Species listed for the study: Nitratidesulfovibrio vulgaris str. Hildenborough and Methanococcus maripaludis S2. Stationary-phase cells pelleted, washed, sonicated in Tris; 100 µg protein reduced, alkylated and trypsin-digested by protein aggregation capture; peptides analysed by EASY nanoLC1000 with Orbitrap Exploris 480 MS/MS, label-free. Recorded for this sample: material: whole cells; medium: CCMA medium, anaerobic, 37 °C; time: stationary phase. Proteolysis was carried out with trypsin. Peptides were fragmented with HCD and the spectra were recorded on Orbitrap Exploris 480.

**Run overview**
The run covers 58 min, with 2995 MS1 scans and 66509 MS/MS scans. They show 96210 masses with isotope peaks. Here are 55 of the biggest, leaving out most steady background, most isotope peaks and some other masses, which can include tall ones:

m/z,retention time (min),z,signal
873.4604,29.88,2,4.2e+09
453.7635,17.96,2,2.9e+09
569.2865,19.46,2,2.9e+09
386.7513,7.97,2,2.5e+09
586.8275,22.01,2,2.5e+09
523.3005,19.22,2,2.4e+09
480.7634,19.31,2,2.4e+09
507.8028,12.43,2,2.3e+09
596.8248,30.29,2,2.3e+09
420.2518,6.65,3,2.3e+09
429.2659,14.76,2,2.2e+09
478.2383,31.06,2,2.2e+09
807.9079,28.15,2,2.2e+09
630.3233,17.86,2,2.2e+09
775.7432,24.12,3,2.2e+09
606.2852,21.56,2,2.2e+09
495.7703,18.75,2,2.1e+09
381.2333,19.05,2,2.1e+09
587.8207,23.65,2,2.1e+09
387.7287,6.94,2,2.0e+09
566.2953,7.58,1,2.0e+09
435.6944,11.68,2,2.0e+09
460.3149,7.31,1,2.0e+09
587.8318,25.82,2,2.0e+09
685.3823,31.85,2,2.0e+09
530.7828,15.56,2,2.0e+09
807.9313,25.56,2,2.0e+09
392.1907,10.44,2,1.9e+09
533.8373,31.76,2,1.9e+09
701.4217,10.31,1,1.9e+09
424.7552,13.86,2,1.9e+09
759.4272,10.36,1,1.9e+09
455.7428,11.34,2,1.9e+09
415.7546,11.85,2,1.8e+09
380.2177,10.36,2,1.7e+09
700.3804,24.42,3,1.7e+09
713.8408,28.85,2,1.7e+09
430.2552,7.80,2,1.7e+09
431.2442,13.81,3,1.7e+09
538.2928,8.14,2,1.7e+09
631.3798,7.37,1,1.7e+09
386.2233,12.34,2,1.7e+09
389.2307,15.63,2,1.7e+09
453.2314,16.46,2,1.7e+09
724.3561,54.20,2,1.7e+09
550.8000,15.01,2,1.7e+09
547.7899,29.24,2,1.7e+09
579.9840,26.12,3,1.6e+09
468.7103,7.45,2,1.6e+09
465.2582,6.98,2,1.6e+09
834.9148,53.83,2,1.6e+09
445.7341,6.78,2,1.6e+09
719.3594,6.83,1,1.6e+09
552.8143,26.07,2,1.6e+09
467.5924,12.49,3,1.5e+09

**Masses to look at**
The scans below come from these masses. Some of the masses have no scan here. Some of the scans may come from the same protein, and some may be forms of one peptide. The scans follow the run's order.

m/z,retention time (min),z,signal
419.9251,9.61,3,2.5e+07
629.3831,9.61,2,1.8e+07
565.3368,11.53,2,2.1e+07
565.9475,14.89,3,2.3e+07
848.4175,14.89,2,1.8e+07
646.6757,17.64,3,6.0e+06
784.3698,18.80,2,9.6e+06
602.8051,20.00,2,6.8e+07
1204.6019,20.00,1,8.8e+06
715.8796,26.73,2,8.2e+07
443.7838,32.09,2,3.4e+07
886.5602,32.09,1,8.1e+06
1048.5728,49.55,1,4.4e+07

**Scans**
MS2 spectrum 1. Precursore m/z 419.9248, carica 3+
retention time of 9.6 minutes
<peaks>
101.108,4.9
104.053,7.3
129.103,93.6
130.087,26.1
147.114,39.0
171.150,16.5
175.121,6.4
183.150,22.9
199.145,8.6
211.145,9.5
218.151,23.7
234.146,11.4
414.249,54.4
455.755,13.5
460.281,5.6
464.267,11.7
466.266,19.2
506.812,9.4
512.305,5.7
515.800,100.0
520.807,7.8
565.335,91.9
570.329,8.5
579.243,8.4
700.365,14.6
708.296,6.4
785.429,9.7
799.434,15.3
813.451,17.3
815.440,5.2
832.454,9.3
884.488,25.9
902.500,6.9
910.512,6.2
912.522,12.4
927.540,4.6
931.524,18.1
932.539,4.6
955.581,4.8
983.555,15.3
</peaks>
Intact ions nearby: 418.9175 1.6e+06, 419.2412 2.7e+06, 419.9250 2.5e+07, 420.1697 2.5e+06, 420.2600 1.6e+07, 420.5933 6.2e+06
Match: KVVVTRDEIAK, high, 99%
Protein: Peptidyl-prolyl cis-trans isomerase domain protein (DVU_1901, Q72AT9, Nitratidesulfovibrio vulgaris)
Identified fragments:
<peaks>
101.108,4.9 <a1>
104.053,7.3 <unknown>
129.103,93.6 <y1-H2O>
130.087,26.1 <y1-NH3>
147.114,39.0 <y1>
171.150,16.5 <int VV-CO>
175.121,6.4 <unknown>
183.150,22.9 <unknown>
199.145,8.6 <int VV>
211.145,9.5 <b2-NH3>
218.151,23.7 <y2>
234.146,11.4 <unknown>
414.249,54.4 <precursor-NH3 3+>
455.755,13.5 <b8-NH3 2+>
460.281,5.6 <y4>
464.267,11.7 <b8 2+>
466.266,19.2 <y8 2+>
506.812,9.4 <unknown>
512.305,5.7 <unknown>
515.800,100.0 <y9 2+>
520.807,7.8 <b9 2+>
565.335,91.9 <y10 2+>
570.329,8.5 <unknown>
579.243,8.4 <unknown>
700.365,14.6 <unknown>
708.296,6.4 <unknown>
785.429,9.7 <unknown>
799.434,15.3 <unknown>
813.451,17.3 <unknown>
815.440,5.2 <unknown>
832.454,9.3 <y7>
884.488,25.9 <unknown>
902.500,6.9 <unknown>
910.512,6.2 <b8-NH3>
912.522,12.4 <unknown>
927.540,4.6 <unknown>
931.524,18.1 <y8>
932.539,4.6 <unknown>
955.581,4.8 <unknown>
983.555,15.3 <unknown>
</peaks>

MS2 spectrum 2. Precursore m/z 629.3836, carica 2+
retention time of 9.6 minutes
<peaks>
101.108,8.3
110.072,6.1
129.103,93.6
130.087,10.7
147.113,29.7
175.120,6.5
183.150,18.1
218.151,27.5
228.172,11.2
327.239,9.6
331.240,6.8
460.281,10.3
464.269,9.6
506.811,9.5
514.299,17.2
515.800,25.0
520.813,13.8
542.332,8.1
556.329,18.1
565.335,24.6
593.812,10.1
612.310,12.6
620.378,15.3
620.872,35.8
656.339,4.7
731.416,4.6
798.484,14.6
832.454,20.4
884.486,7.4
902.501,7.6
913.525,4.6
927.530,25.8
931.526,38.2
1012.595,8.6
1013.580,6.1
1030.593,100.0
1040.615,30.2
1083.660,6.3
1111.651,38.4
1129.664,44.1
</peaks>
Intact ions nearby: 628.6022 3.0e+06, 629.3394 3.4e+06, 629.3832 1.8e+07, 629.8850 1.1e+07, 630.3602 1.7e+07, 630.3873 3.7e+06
The same neutral mass as scan 1, at another charge and at about the same time. Shared peaks include that scan's b9 2+, y1, y2, y4, y7, y8, y9 2+ and y10 2+.
Match: KVVVTRDEIAK, high, 99%
Protein: Peptidyl-prolyl cis-trans isomerase domain protein (DVU_1901, Q72AT9, Nitratidesulfovibrio vulgaris)
Identified fragments:
<peaks>
101.108,8.3 <a1>
110.072,6.1 <unknown>
129.103,93.6 <y1-H2O>
130.087,10.7 <y1-NH3>
147.113,29.7 <y1>
175.120,6.5 <unknown>
183.150,18.1 <unknown>
218.151,27.5 <y2>
228.172,11.2 <b2>
327.239,9.6 <b3>
331.240,6.8 <unknown>
460.281,10.3 <y4>
464.269,9.6 <b8 2+>
506.811,9.5 <unknown>
514.299,17.2 <unknown>
515.800,25.0 <y9 2+>
520.813,13.8 <b9 2+>
542.332,8.1 <unknown>
556.329,18.1 <b10 2+>
565.335,24.6 <y10 2+>
593.812,10.1 <unknown>
612.310,12.6 <unknown>
620.378,15.3 <precursor-H2O 2+>
620.872,35.8 <precursor-NH3 2+>
656.339,4.7 <unknown>
731.416,4.6 <unknown>
798.484,14.6 <b7>
832.454,20.4 <y7>
884.486,7.4 <unknown>
902.501,7.6 <unknown>
913.525,4.6 <unknown>
927.530,25.8 <b8>
931.526,38.2 <y8>
1012.595,8.6 <unknown>
1013.580,6.1 <unknown>
1030.593,100.0 <y9>
1040.615,30.2 <b9>
1083.660,6.3 <a10>
1111.651,38.4 <b10>
1129.664,44.1 <y10>
</peaks>

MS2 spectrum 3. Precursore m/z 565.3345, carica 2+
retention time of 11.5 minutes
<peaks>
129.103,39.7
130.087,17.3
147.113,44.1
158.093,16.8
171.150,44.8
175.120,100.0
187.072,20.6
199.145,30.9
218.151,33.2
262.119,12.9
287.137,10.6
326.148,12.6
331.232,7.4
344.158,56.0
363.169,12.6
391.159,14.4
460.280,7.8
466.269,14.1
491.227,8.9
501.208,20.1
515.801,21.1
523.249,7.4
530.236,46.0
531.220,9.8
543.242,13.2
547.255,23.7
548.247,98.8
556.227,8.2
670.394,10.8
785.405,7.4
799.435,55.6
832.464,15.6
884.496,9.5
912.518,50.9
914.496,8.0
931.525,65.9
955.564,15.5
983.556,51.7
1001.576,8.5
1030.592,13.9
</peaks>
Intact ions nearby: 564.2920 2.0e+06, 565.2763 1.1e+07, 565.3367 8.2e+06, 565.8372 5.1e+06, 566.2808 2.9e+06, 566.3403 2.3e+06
Against scan 1, the neutral mass is about 128.10 Da lighter. The peaks in common include scan 1's y1, y2, y4, y7, y8, y8 2+ and y9 2+.
Match: VVVTRDEIAK, high, 99%
Protein: Peptidyl-prolyl cis-trans isomerase domain protein (DVU_1901, Q72AT9, Nitratidesulfovibrio vulgaris)
Identified fragments:
<peaks>
129.103,39.7 <y1-H2O>
130.087,17.3 <y1-NH3>
147.113,44.1 <y1>
158.093,16.8 <unknown>
171.150,44.8 <a2>
175.120,100.0 <unknown>
187.072,20.6 <unknown>
199.145,30.9 <b2>
218.151,33.2 <y2>
262.119,12.9 <unknown>
287.137,10.6 <unknown>
326.148,12.6 <unknown>
331.232,7.4 <y3>
344.158,56.0 <unknown>
363.169,12.6 <unknown>
391.159,14.4 <unknown>
460.280,7.8 <y4>
466.269,14.1 <y8 2+>
491.227,8.9 <unknown>
501.208,20.1 <unknown>
515.801,21.1 <y9 2+>
523.249,7.4 <unknown>
530.236,46.0 <unknown>
531.220,9.8 <unknown>
543.242,13.2 <unknown>
547.255,23.7 <unknown>
548.247,98.8 <unknown>
556.227,8.2 <unknown>
670.394,10.8 <b6>
785.405,7.4 <unknown>
799.435,55.6 <b7>
832.464,15.6 <y7>
884.496,9.5 <unknown>
912.518,50.9 <b8>
914.496,8.0 <y8-NH3>
931.525,65.9 <y8>
955.564,15.5 <a9>
983.556,51.7 <b9>
1001.576,8.5 <unknown>
1030.592,13.9 <y9>
</peaks>

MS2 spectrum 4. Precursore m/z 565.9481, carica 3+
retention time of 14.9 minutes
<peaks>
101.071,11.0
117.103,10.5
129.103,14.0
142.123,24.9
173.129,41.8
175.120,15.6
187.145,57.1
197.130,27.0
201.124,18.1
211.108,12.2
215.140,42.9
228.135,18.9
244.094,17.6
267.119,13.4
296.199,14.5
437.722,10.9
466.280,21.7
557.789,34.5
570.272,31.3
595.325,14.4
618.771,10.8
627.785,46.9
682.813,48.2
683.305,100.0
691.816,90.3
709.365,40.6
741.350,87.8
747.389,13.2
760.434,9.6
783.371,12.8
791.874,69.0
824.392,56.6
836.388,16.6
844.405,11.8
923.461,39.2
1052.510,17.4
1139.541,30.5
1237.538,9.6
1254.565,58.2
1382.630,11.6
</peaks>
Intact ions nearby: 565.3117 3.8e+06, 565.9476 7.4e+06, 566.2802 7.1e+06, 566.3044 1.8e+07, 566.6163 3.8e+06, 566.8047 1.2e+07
Match: ITVQDSEVDNEYRK, high, 99%
Protein: Peptidyl-prolyl cis-trans isomerase domain protein (DVU_1901, Q72AT9, Nitratidesulfovibrio vulgaris)
Identified fragments:
<peaks>
101.071,11.0 <immonium Q>
117.103,10.5 <unknown>
129.103,14.0 <y1-H2O>
142.123,24.9 <unknown>
173.129,41.8 <int TV-CO>
175.120,15.6 <unknown>
187.145,57.1 <a2>
197.130,27.0 <b2-H2O>
201.124,18.1 <int TV>
211.108,12.2 <unknown>
215.140,42.9 <b2>
228.135,18.9 <int VQ>
244.094,17.6 <int QD>
267.119,13.4 <unknown>
296.199,14.5 <b3-H2O>
437.722,10.9 <unknown>
466.280,21.7 <y3>
557.789,34.5 <unknown>
570.272,31.3 <y9 2+>
595.325,14.4 <y4>
618.771,10.8 <unknown>
627.785,46.9 <y10 2+>
682.813,48.2 <y11-H2O 2+>
683.305,100.0 <y11-NH3 2+>
691.816,90.3 <y11 2+>
709.365,40.6 <y5>
741.350,87.8 <y12 2+>
747.389,13.2 <unknown>
760.434,9.6 <unknown>
783.371,12.8 <unknown>
791.874,69.0 <y13 2+>
824.392,56.6 <y6>
836.388,16.6 <unknown>
844.405,11.8 <unknown>
923.461,39.2 <y7>
1052.510,17.4 <y8>
1139.541,30.5 <y9>
1237.538,9.6 <y10-NH3>
1254.565,58.2 <y10>
1382.630,11.6 <y11>
</peaks>

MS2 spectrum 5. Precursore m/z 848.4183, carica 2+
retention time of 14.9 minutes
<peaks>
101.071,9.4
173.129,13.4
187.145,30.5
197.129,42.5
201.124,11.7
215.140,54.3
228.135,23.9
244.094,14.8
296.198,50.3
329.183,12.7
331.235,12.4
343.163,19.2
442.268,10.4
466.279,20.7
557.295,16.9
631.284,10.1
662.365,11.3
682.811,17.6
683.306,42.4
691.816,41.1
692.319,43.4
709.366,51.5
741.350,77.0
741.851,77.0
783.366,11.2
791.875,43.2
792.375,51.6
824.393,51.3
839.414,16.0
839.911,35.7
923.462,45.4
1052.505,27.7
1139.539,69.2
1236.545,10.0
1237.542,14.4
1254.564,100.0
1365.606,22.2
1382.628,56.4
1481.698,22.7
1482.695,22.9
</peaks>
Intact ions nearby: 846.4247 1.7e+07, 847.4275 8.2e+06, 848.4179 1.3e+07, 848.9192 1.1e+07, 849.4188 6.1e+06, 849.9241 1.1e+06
Same neutral mass as scan 4, in a different charge state and at about the same time. Shared peaks include that scan's y7, y8, y9, y10, y11, y11 2+, y12 2+ and y13 2+.
Match: ITVQDSEVDNEYRK, high, 99%
Protein: Peptidyl-prolyl cis-trans isomerase domain protein (DVU_1901, Q72AT9, Nitratidesulfovibrio vulgaris)
Identified fragments:
<peaks>
101.071,9.4 <immonium Q>
173.129,13.4 <int TV-CO>
187.145,30.5 <a2>
197.129,42.5 <b2-H2O>
201.124,11.7 <int TV>
215.140,54.3 <b2>
228.135,23.9 <int VQ>
244.094,14.8 <int QD>
296.198,50.3 <b3-H2O>
329.183,12.7 <int TVQ>
331.235,12.4 <unknown>
343.163,19.2 <int VQD>
442.268,10.4 <b4>
466.279,20.7 <y3>
557.295,16.9 <b5>
631.284,10.1 <unknown>
662.365,11.3 <unknown>
682.811,17.6 <y11-H2O 2+>
683.306,42.4 <y11-NH3 2+>
691.816,41.1 <y11 2+>
692.319,43.4 <y11 2+ iso1>
709.366,51.5 <y5>
741.350,77.0 <y12 2+>
741.851,77.0 <y12 2+ iso1>
783.366,11.2 <y13-NH3 2+>
791.875,43.2 <y13 2+>
792.375,51.6 <y13 2+ iso1>
824.393,51.3 <y6>
839.414,16.0 <precursor-H2O 2+>
839.911,35.7 <precursor-NH3 2+>
923.462,45.4 <y7>
1052.505,27.7 <y8>
1139.539,69.2 <y9>
1236.545,10.0 <y10-H2O>
1237.542,14.4 <y10-NH3>
1254.564,100.0 <y10>
1365.606,22.2 <y11-NH3>
1382.628,56.4 <y11>
1481.698,22.7 <y12>
1482.695,22.9 <y12 iso1>
</peaks>

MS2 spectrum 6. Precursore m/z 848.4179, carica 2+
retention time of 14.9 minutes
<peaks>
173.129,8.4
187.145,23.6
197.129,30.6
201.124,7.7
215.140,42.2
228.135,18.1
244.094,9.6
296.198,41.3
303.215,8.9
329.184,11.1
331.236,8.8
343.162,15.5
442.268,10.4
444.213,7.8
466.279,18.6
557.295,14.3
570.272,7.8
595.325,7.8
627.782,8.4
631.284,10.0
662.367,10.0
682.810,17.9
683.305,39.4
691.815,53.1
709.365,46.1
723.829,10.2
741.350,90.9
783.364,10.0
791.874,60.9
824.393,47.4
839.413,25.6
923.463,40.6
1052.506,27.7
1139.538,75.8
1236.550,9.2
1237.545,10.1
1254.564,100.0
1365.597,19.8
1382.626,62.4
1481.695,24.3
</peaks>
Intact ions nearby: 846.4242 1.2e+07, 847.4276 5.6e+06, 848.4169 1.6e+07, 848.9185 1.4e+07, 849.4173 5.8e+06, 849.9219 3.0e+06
The same precursor as scan 5 and at about the same time. Recurring here: that scan's y8, y9, y10, y11, y11 2+, y12, y12 2+ and y13 2+.
Match: ITVQDSEVDNEYRK, high, 99%
Protein: Peptidyl-prolyl cis-trans isomerase domain protein (DVU_1901, Q72AT9, Nitratidesulfovibrio vulgaris)
Identified fragments:
<peaks>
173.129,8.4 <int TV-CO>
187.145,23.6 <a2>
197.129,30.6 <b2-H2O>
201.124,7.7 <int TV>
215.140,42.2 <b2>
228.135,18.1 <int VQ>
244.094,9.6 <int QD>
296.198,41.3 <b3-H2O>
303.215,8.9 <y2>
329.184,11.1 <int TVQ>
331.236,8.8 <unknown>
343.162,15.5 <int VQD>
442.268,10.4 <b4>
444.213,7.8 <int TVQD>
466.279,18.6 <y3>
557.295,14.3 <b5>
570.272,7.8 <y9 2+>
595.325,7.8 <y4>
627.782,8.4 <y10 2+>
631.284,10.0 <unknown>
662.367,10.0 <unknown>
682.810,17.9 <y11-H2O 2+>
683.305,39.4 <y11-NH3 2+>
691.815,53.1 <y11 2+>
709.365,46.1 <y5>
723.829,10.2 <unknown>
741.350,90.9 <y12 2+>
783.364,10.0 <y13-NH3 2+>
791.874,60.9 <y13 2+>
824.393,47.4 <y6>
839.413,25.6 <precursor-H2O 2+>
923.463,40.6 <y7>
1052.506,27.7 <y8>
1139.538,75.8 <y9>
1236.550,9.2 <y10-H2O>
1237.545,10.1 <y10-NH3>
1254.564,100.0 <y10>
1365.597,19.8 <y11-NH3>
1382.626,62.4 <y11>
1481.695,24.3 <y12>
</peaks>

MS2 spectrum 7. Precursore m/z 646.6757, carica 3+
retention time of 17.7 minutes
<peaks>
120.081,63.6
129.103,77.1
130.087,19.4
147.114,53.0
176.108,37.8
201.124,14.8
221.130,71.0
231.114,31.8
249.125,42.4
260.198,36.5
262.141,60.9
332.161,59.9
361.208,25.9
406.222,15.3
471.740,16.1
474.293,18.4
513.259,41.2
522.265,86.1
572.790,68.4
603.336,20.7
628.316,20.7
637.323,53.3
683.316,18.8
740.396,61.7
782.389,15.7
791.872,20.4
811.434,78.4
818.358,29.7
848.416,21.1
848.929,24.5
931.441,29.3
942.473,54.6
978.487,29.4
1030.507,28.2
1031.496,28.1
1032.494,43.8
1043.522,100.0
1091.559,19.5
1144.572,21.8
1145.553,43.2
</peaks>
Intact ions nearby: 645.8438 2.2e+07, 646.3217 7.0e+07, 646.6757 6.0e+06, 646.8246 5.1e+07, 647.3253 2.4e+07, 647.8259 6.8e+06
Match: LKITVQDSEVDNEYRK selected as M+1, low, 60%
Protein: Peptidyl-prolyl cis-trans isomerase domain protein (DVU_1901, Q72AT9, Nitratidesulfovibrio vulgaris), if the peptide is right
Identified fragments:
<peaks>
120.081,63.6 <unknown>
129.103,77.1 <y1-H2O>
130.087,19.4 <y1-NH3>
147.114,53.0 <y1>
176.108,37.8 <unknown>
201.124,14.8 <unknown>
221.130,71.0 <unknown>
231.114,31.8 <unknown>
249.125,42.4 <unknown>
260.198,36.5 <unknown>
262.141,60.9 <unknown>
332.161,59.9 <unknown>
361.208,25.9 <unknown>
406.222,15.3 <unknown>
471.740,16.1 <unknown>
474.293,18.4 <unknown>
513.259,41.2 <unknown>
522.265,86.1 <unknown>
572.790,68.4 <unknown>
603.336,20.7 <unknown>
628.316,20.7 <unknown>
637.323,53.3 <unknown>
683.316,18.8 <unknown>
740.396,61.7 <unknown>
782.389,15.7 <unknown>
791.872,20.4 <y13 2+>
811.434,78.4 <unknown>
818.358,29.7 <unknown>
848.416,21.1 <y14 2+>
848.929,24.5 <unknown>
931.441,29.3 <unknown>
942.473,54.6 <unknown>
978.487,29.4 <unknown>
1030.507,28.2 <unknown>
1031.496,28.1 <unknown>
1032.494,43.8 <unknown>
1043.522,100.0 <unknown>
1091.559,19.5 <unknown>
1144.572,21.8 <unknown>
1145.553,43.2 <unknown>
</peaks>

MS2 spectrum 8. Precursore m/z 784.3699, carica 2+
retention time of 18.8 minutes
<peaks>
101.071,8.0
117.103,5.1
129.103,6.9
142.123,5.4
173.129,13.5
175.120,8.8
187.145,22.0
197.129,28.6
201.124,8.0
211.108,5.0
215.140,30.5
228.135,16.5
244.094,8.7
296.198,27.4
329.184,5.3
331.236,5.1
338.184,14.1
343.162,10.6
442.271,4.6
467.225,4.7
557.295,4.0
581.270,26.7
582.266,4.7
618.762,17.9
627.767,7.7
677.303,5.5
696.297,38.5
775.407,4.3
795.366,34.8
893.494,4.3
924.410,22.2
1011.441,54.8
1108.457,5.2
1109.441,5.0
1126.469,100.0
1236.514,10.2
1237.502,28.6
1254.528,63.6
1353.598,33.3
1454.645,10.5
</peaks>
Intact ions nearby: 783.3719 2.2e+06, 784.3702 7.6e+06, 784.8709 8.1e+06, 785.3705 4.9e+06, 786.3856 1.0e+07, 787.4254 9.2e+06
Compared with scan 6, the neutral mass is about 128.10 Da lighter. The peaks in common include that scan's b2, b4 and b5. Moved by the same mass: scan 6's y2 to 175.120 (y1 here), y3 to 338.184 (y2 here), y4 to 467.225 (y3 here), y5 to 581.270 (y4 here), y6 to 696.297 (y5 here).
Match: ITVQDSEVDNEYR, high, 99%
Protein: Peptidyl-prolyl cis-trans isomerase domain protein (DVU_1901, Q72AT9, Nitratidesulfovibrio vulgaris)
Identified fragments:
<peaks>
101.071,8.0 <immonium Q>
117.103,5.1 <unknown>
129.103,6.9 <unknown>
142.123,5.4 <unknown>
173.129,13.5 <int TV-CO>
175.120,8.8 <y1>
187.145,22.0 <a2>
197.129,28.6 <b2-H2O>
201.124,8.0 <int TV>
211.108,5.0 <unknown>
215.140,30.5 <b2>
228.135,16.5 <int VQ>
244.094,8.7 <int QD>
296.198,27.4 <b3-H2O>
329.184,5.3 <int TVQ>
331.236,5.1 <unknown>
338.184,14.1 <y2>
343.162,10.6 <int VQD>
442.271,4.6 <b4>
467.225,4.7 <y3>
557.295,4.0 <b5>
581.270,26.7 <y4>
582.266,4.7 <unknown>
618.762,17.9 <y10-H2O 2+>
627.767,7.7 <y10 2+>
677.303,5.5 <y11 2+>
696.297,38.5 <y5>
775.407,4.3 <unknown>
795.366,34.8 <y6>
893.494,4.3 <unknown>
924.410,22.2 <y7>
1011.441,54.8 <y8>
1108.457,5.2 <y9-H2O>
1109.441,5.0 <y9-NH3>
1126.469,100.0 <y9>
1236.514,10.2 <y10-H2O>
1237.502,28.6 <y10-NH3>
1254.528,63.6 <y10>
1353.598,33.3 <y11>
1454.645,10.5 <y12>
</peaks>

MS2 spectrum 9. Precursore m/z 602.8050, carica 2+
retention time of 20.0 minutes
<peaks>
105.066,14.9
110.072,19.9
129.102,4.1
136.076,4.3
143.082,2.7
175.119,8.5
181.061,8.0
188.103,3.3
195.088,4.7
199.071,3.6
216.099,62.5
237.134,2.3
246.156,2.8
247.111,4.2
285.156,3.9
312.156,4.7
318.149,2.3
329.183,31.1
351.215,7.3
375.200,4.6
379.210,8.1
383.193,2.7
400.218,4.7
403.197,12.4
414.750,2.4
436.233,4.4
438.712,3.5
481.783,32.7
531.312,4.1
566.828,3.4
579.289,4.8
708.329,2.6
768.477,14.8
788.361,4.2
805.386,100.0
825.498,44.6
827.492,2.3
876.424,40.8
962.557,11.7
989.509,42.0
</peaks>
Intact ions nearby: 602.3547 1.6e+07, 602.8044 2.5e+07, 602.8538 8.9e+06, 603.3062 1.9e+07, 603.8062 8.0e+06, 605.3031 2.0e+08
Match: SQLAPEQFER, high, 99%
Protein: Peptidyl-prolyl cis-trans isomerase domain protein (DVU_1901, Q72AT9, Nitratidesulfovibrio vulgaris)
Identified fragments:
<peaks>
105.066,14.9 <unknown>
110.072,19.9 <unknown>
129.102,4.1 <unknown>
136.076,4.3 <unknown>
143.082,2.7 <unknown>
175.119,8.5 <y1>
181.061,8.0 <unknown>
188.103,3.3 <a2>
195.088,4.7 <unknown>
199.071,3.6 <b2-NH3>
216.099,62.5 <b2>
237.134,2.3 <unknown>
246.156,2.8 <unknown>
247.111,4.2 <unknown>
285.156,3.9 <unknown>
312.156,4.7 <b3-NH3>
318.149,2.3 <unknown>
329.183,31.1 <b3>
351.215,7.3 <unknown>
375.200,4.6 <unknown>
379.210,8.1 <unknown>
383.193,2.7 <b4-NH3>
400.218,4.7 <b4>
403.197,12.4 <y6 2+>
414.750,2.4 <unknown>
436.233,4.4 <unknown>
438.712,3.5 <y7 2+>
481.783,32.7 <unknown>
531.312,4.1 <unknown>
566.828,3.4 <unknown>
579.289,4.8 <y4>
708.329,2.6 <y5>
768.477,14.8 <unknown>
788.361,4.2 <y6-NH3>
805.386,100.0 <y6>
825.498,44.6 <unknown>
827.492,2.3 <unknown>
876.424,40.8 <y7>
962.557,11.7 <unknown>
989.509,42.0 <y8>
</peaks>

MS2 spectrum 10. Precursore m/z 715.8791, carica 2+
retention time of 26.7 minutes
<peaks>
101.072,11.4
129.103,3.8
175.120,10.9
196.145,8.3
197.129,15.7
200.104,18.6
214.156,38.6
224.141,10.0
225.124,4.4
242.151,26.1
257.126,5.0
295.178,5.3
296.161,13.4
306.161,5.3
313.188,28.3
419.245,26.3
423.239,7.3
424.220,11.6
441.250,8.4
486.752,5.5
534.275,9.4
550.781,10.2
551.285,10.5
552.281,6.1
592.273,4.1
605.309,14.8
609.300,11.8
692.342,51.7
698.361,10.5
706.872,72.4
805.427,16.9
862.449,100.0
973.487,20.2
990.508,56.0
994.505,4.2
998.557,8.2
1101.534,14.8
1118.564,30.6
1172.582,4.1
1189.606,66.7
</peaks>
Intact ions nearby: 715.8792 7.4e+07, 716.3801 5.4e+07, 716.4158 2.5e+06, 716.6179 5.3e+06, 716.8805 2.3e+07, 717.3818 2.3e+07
Match: QLAQQGLSADLMR, high, 99%
Protein: Peptidyl-prolyl cis-trans isomerase domain protein (DVU_1901, Q72AT9, Nitratidesulfovibrio vulgaris)
Identified fragments:
<peaks>
101.072,11.4 <a1>
129.103,3.8 <unknown>
175.120,10.9 <y1>
196.145,8.3 <unknown>
197.129,15.7 <unknown>
200.104,18.6 <int AQ>
214.156,38.6 <a2>
224.141,10.0 <b2-H2O>
225.124,4.4 <b2-NH3>
242.151,26.1 <b2>
257.126,5.0 <int QQ>
295.178,5.3 <b3-H2O>
296.161,13.4 <b3-NH3>
306.161,5.3 <y2>
313.188,28.3 <b3>
419.245,26.3 <y3>
423.239,7.3 <b4-H2O>
424.220,11.6 <b4-NH3>
441.250,8.4 <b4>
486.752,5.5 <y9-H2O 2+>
534.275,9.4 <y4>
550.781,10.2 <y10-H2O 2+>
551.285,10.5 <y10-H2O 2+ iso1>
552.281,6.1 <b5-NH3>
592.273,4.1 <unknown>
605.309,14.8 <y5>
609.300,11.8 <b6-NH3>
692.342,51.7 <y6>
698.361,10.5 <unknown>
706.872,72.4 <precursor-H2O 2+>
805.427,16.9 <y7>
862.449,100.0 <y8>
973.487,20.2 <y9-NH3>
990.508,56.0 <y9>
994.505,4.2 <b10-H2O>
998.557,8.2 <unknown>
1101.534,14.8 <y10-NH3>
1118.564,30.6 <y10>
1172.582,4.1 <y11-NH3>
1189.606,66.7 <y11>
</peaks>

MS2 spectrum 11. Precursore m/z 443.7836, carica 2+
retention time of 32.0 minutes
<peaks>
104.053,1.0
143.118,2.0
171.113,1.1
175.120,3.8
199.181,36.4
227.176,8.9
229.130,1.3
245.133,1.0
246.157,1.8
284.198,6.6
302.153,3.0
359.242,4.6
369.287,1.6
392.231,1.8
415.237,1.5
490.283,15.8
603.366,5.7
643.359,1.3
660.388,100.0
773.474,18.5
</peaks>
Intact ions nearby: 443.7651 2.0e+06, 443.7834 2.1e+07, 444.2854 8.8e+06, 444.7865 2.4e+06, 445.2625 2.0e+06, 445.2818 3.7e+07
Match: LLGLMIAR, high, 99%
Protein: Peptidyl-prolyl cis-trans isomerase domain protein (DVU_1901, Q72AT9, Nitratidesulfovibrio vulgaris)
Identified fragments:
<peaks>
104.053,1.0 <immonium M>
143.118,2.0 <int LG-CO>
171.113,1.1 <int LG>
175.120,3.8 <y1>
199.181,36.4 <a2>
227.176,8.9 <b2>
229.130,1.3 <y2-NH3>
245.133,1.0 <int LM>
246.157,1.8 <y2>
284.198,6.6 <b3>
302.153,3.0 <int GLM>
359.242,4.6 <y3>
369.287,1.6 <unknown>
392.231,1.8 <unknown>
415.237,1.5 <int LGLM>
490.283,15.8 <y4>
603.366,5.7 <y5>
643.359,1.3 <y6-NH3>
660.388,100.0 <y6>
773.474,18.5 <y7>
</peaks>

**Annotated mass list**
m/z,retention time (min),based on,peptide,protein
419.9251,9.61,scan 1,KVVVTRDEIAK,Peptidyl-prolyl cis-trans isomerase domain protein (Q72AT9)
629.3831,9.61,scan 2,KVVVTRDEIAK,Peptidyl-prolyl cis-trans isomerase domain protein (Q72AT9)
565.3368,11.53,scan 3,VVVTRDEIAK,Peptidyl-prolyl cis-trans isomerase domain protein (Q72AT9)
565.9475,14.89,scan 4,ITVQDSEVDNEYRK,Peptidyl-prolyl cis-trans isomerase domain protein (Q72AT9)
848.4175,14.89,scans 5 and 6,ITVQDSEVDNEYRK,Peptidyl-prolyl cis-trans isomerase domain protein (Q72AT9)
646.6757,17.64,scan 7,LKITVQDSEVDNEYRK selected as M+1 (uncertain),"Peptidyl-prolyl cis-trans isomerase domain protein (Q72AT9), if the peptide is right"
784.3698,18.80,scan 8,ITVQDSEVDNEYR,Peptidyl-prolyl cis-trans isomerase domain protein (Q72AT9)
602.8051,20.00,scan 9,SQLAPEQFER,Peptidyl-prolyl cis-trans isomerase domain protein (Q72AT9)
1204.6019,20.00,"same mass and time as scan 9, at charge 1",SQLAPEQFER,Peptidyl-prolyl cis-trans isomerase domain protein (Q72AT9)
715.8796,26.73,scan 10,QLAQQGLSADLMR,Peptidyl-prolyl cis-trans isomerase domain protein (Q72AT9)
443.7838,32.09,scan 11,LLGLMIAR,Peptidyl-prolyl cis-trans isomerase domain protein (Q72AT9)
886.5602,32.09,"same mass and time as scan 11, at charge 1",LLGLMIAR,Peptidyl-prolyl cis-trans isomerase domain protein (Q72AT9)
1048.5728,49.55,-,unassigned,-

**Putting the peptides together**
- Scans 1, 2, 3, 4, 5, 6, 8, 9, 10 and 11: 7 peptides of Peptidyl-prolyl cis-trans isomerase domain protein (DVU_1901, Q72AT9, Nitratidesulfovibrio vulgaris). These scans cover residues 130-143, 148-170 and 182-200 of its 348 residues. Scan 7 may belong here too.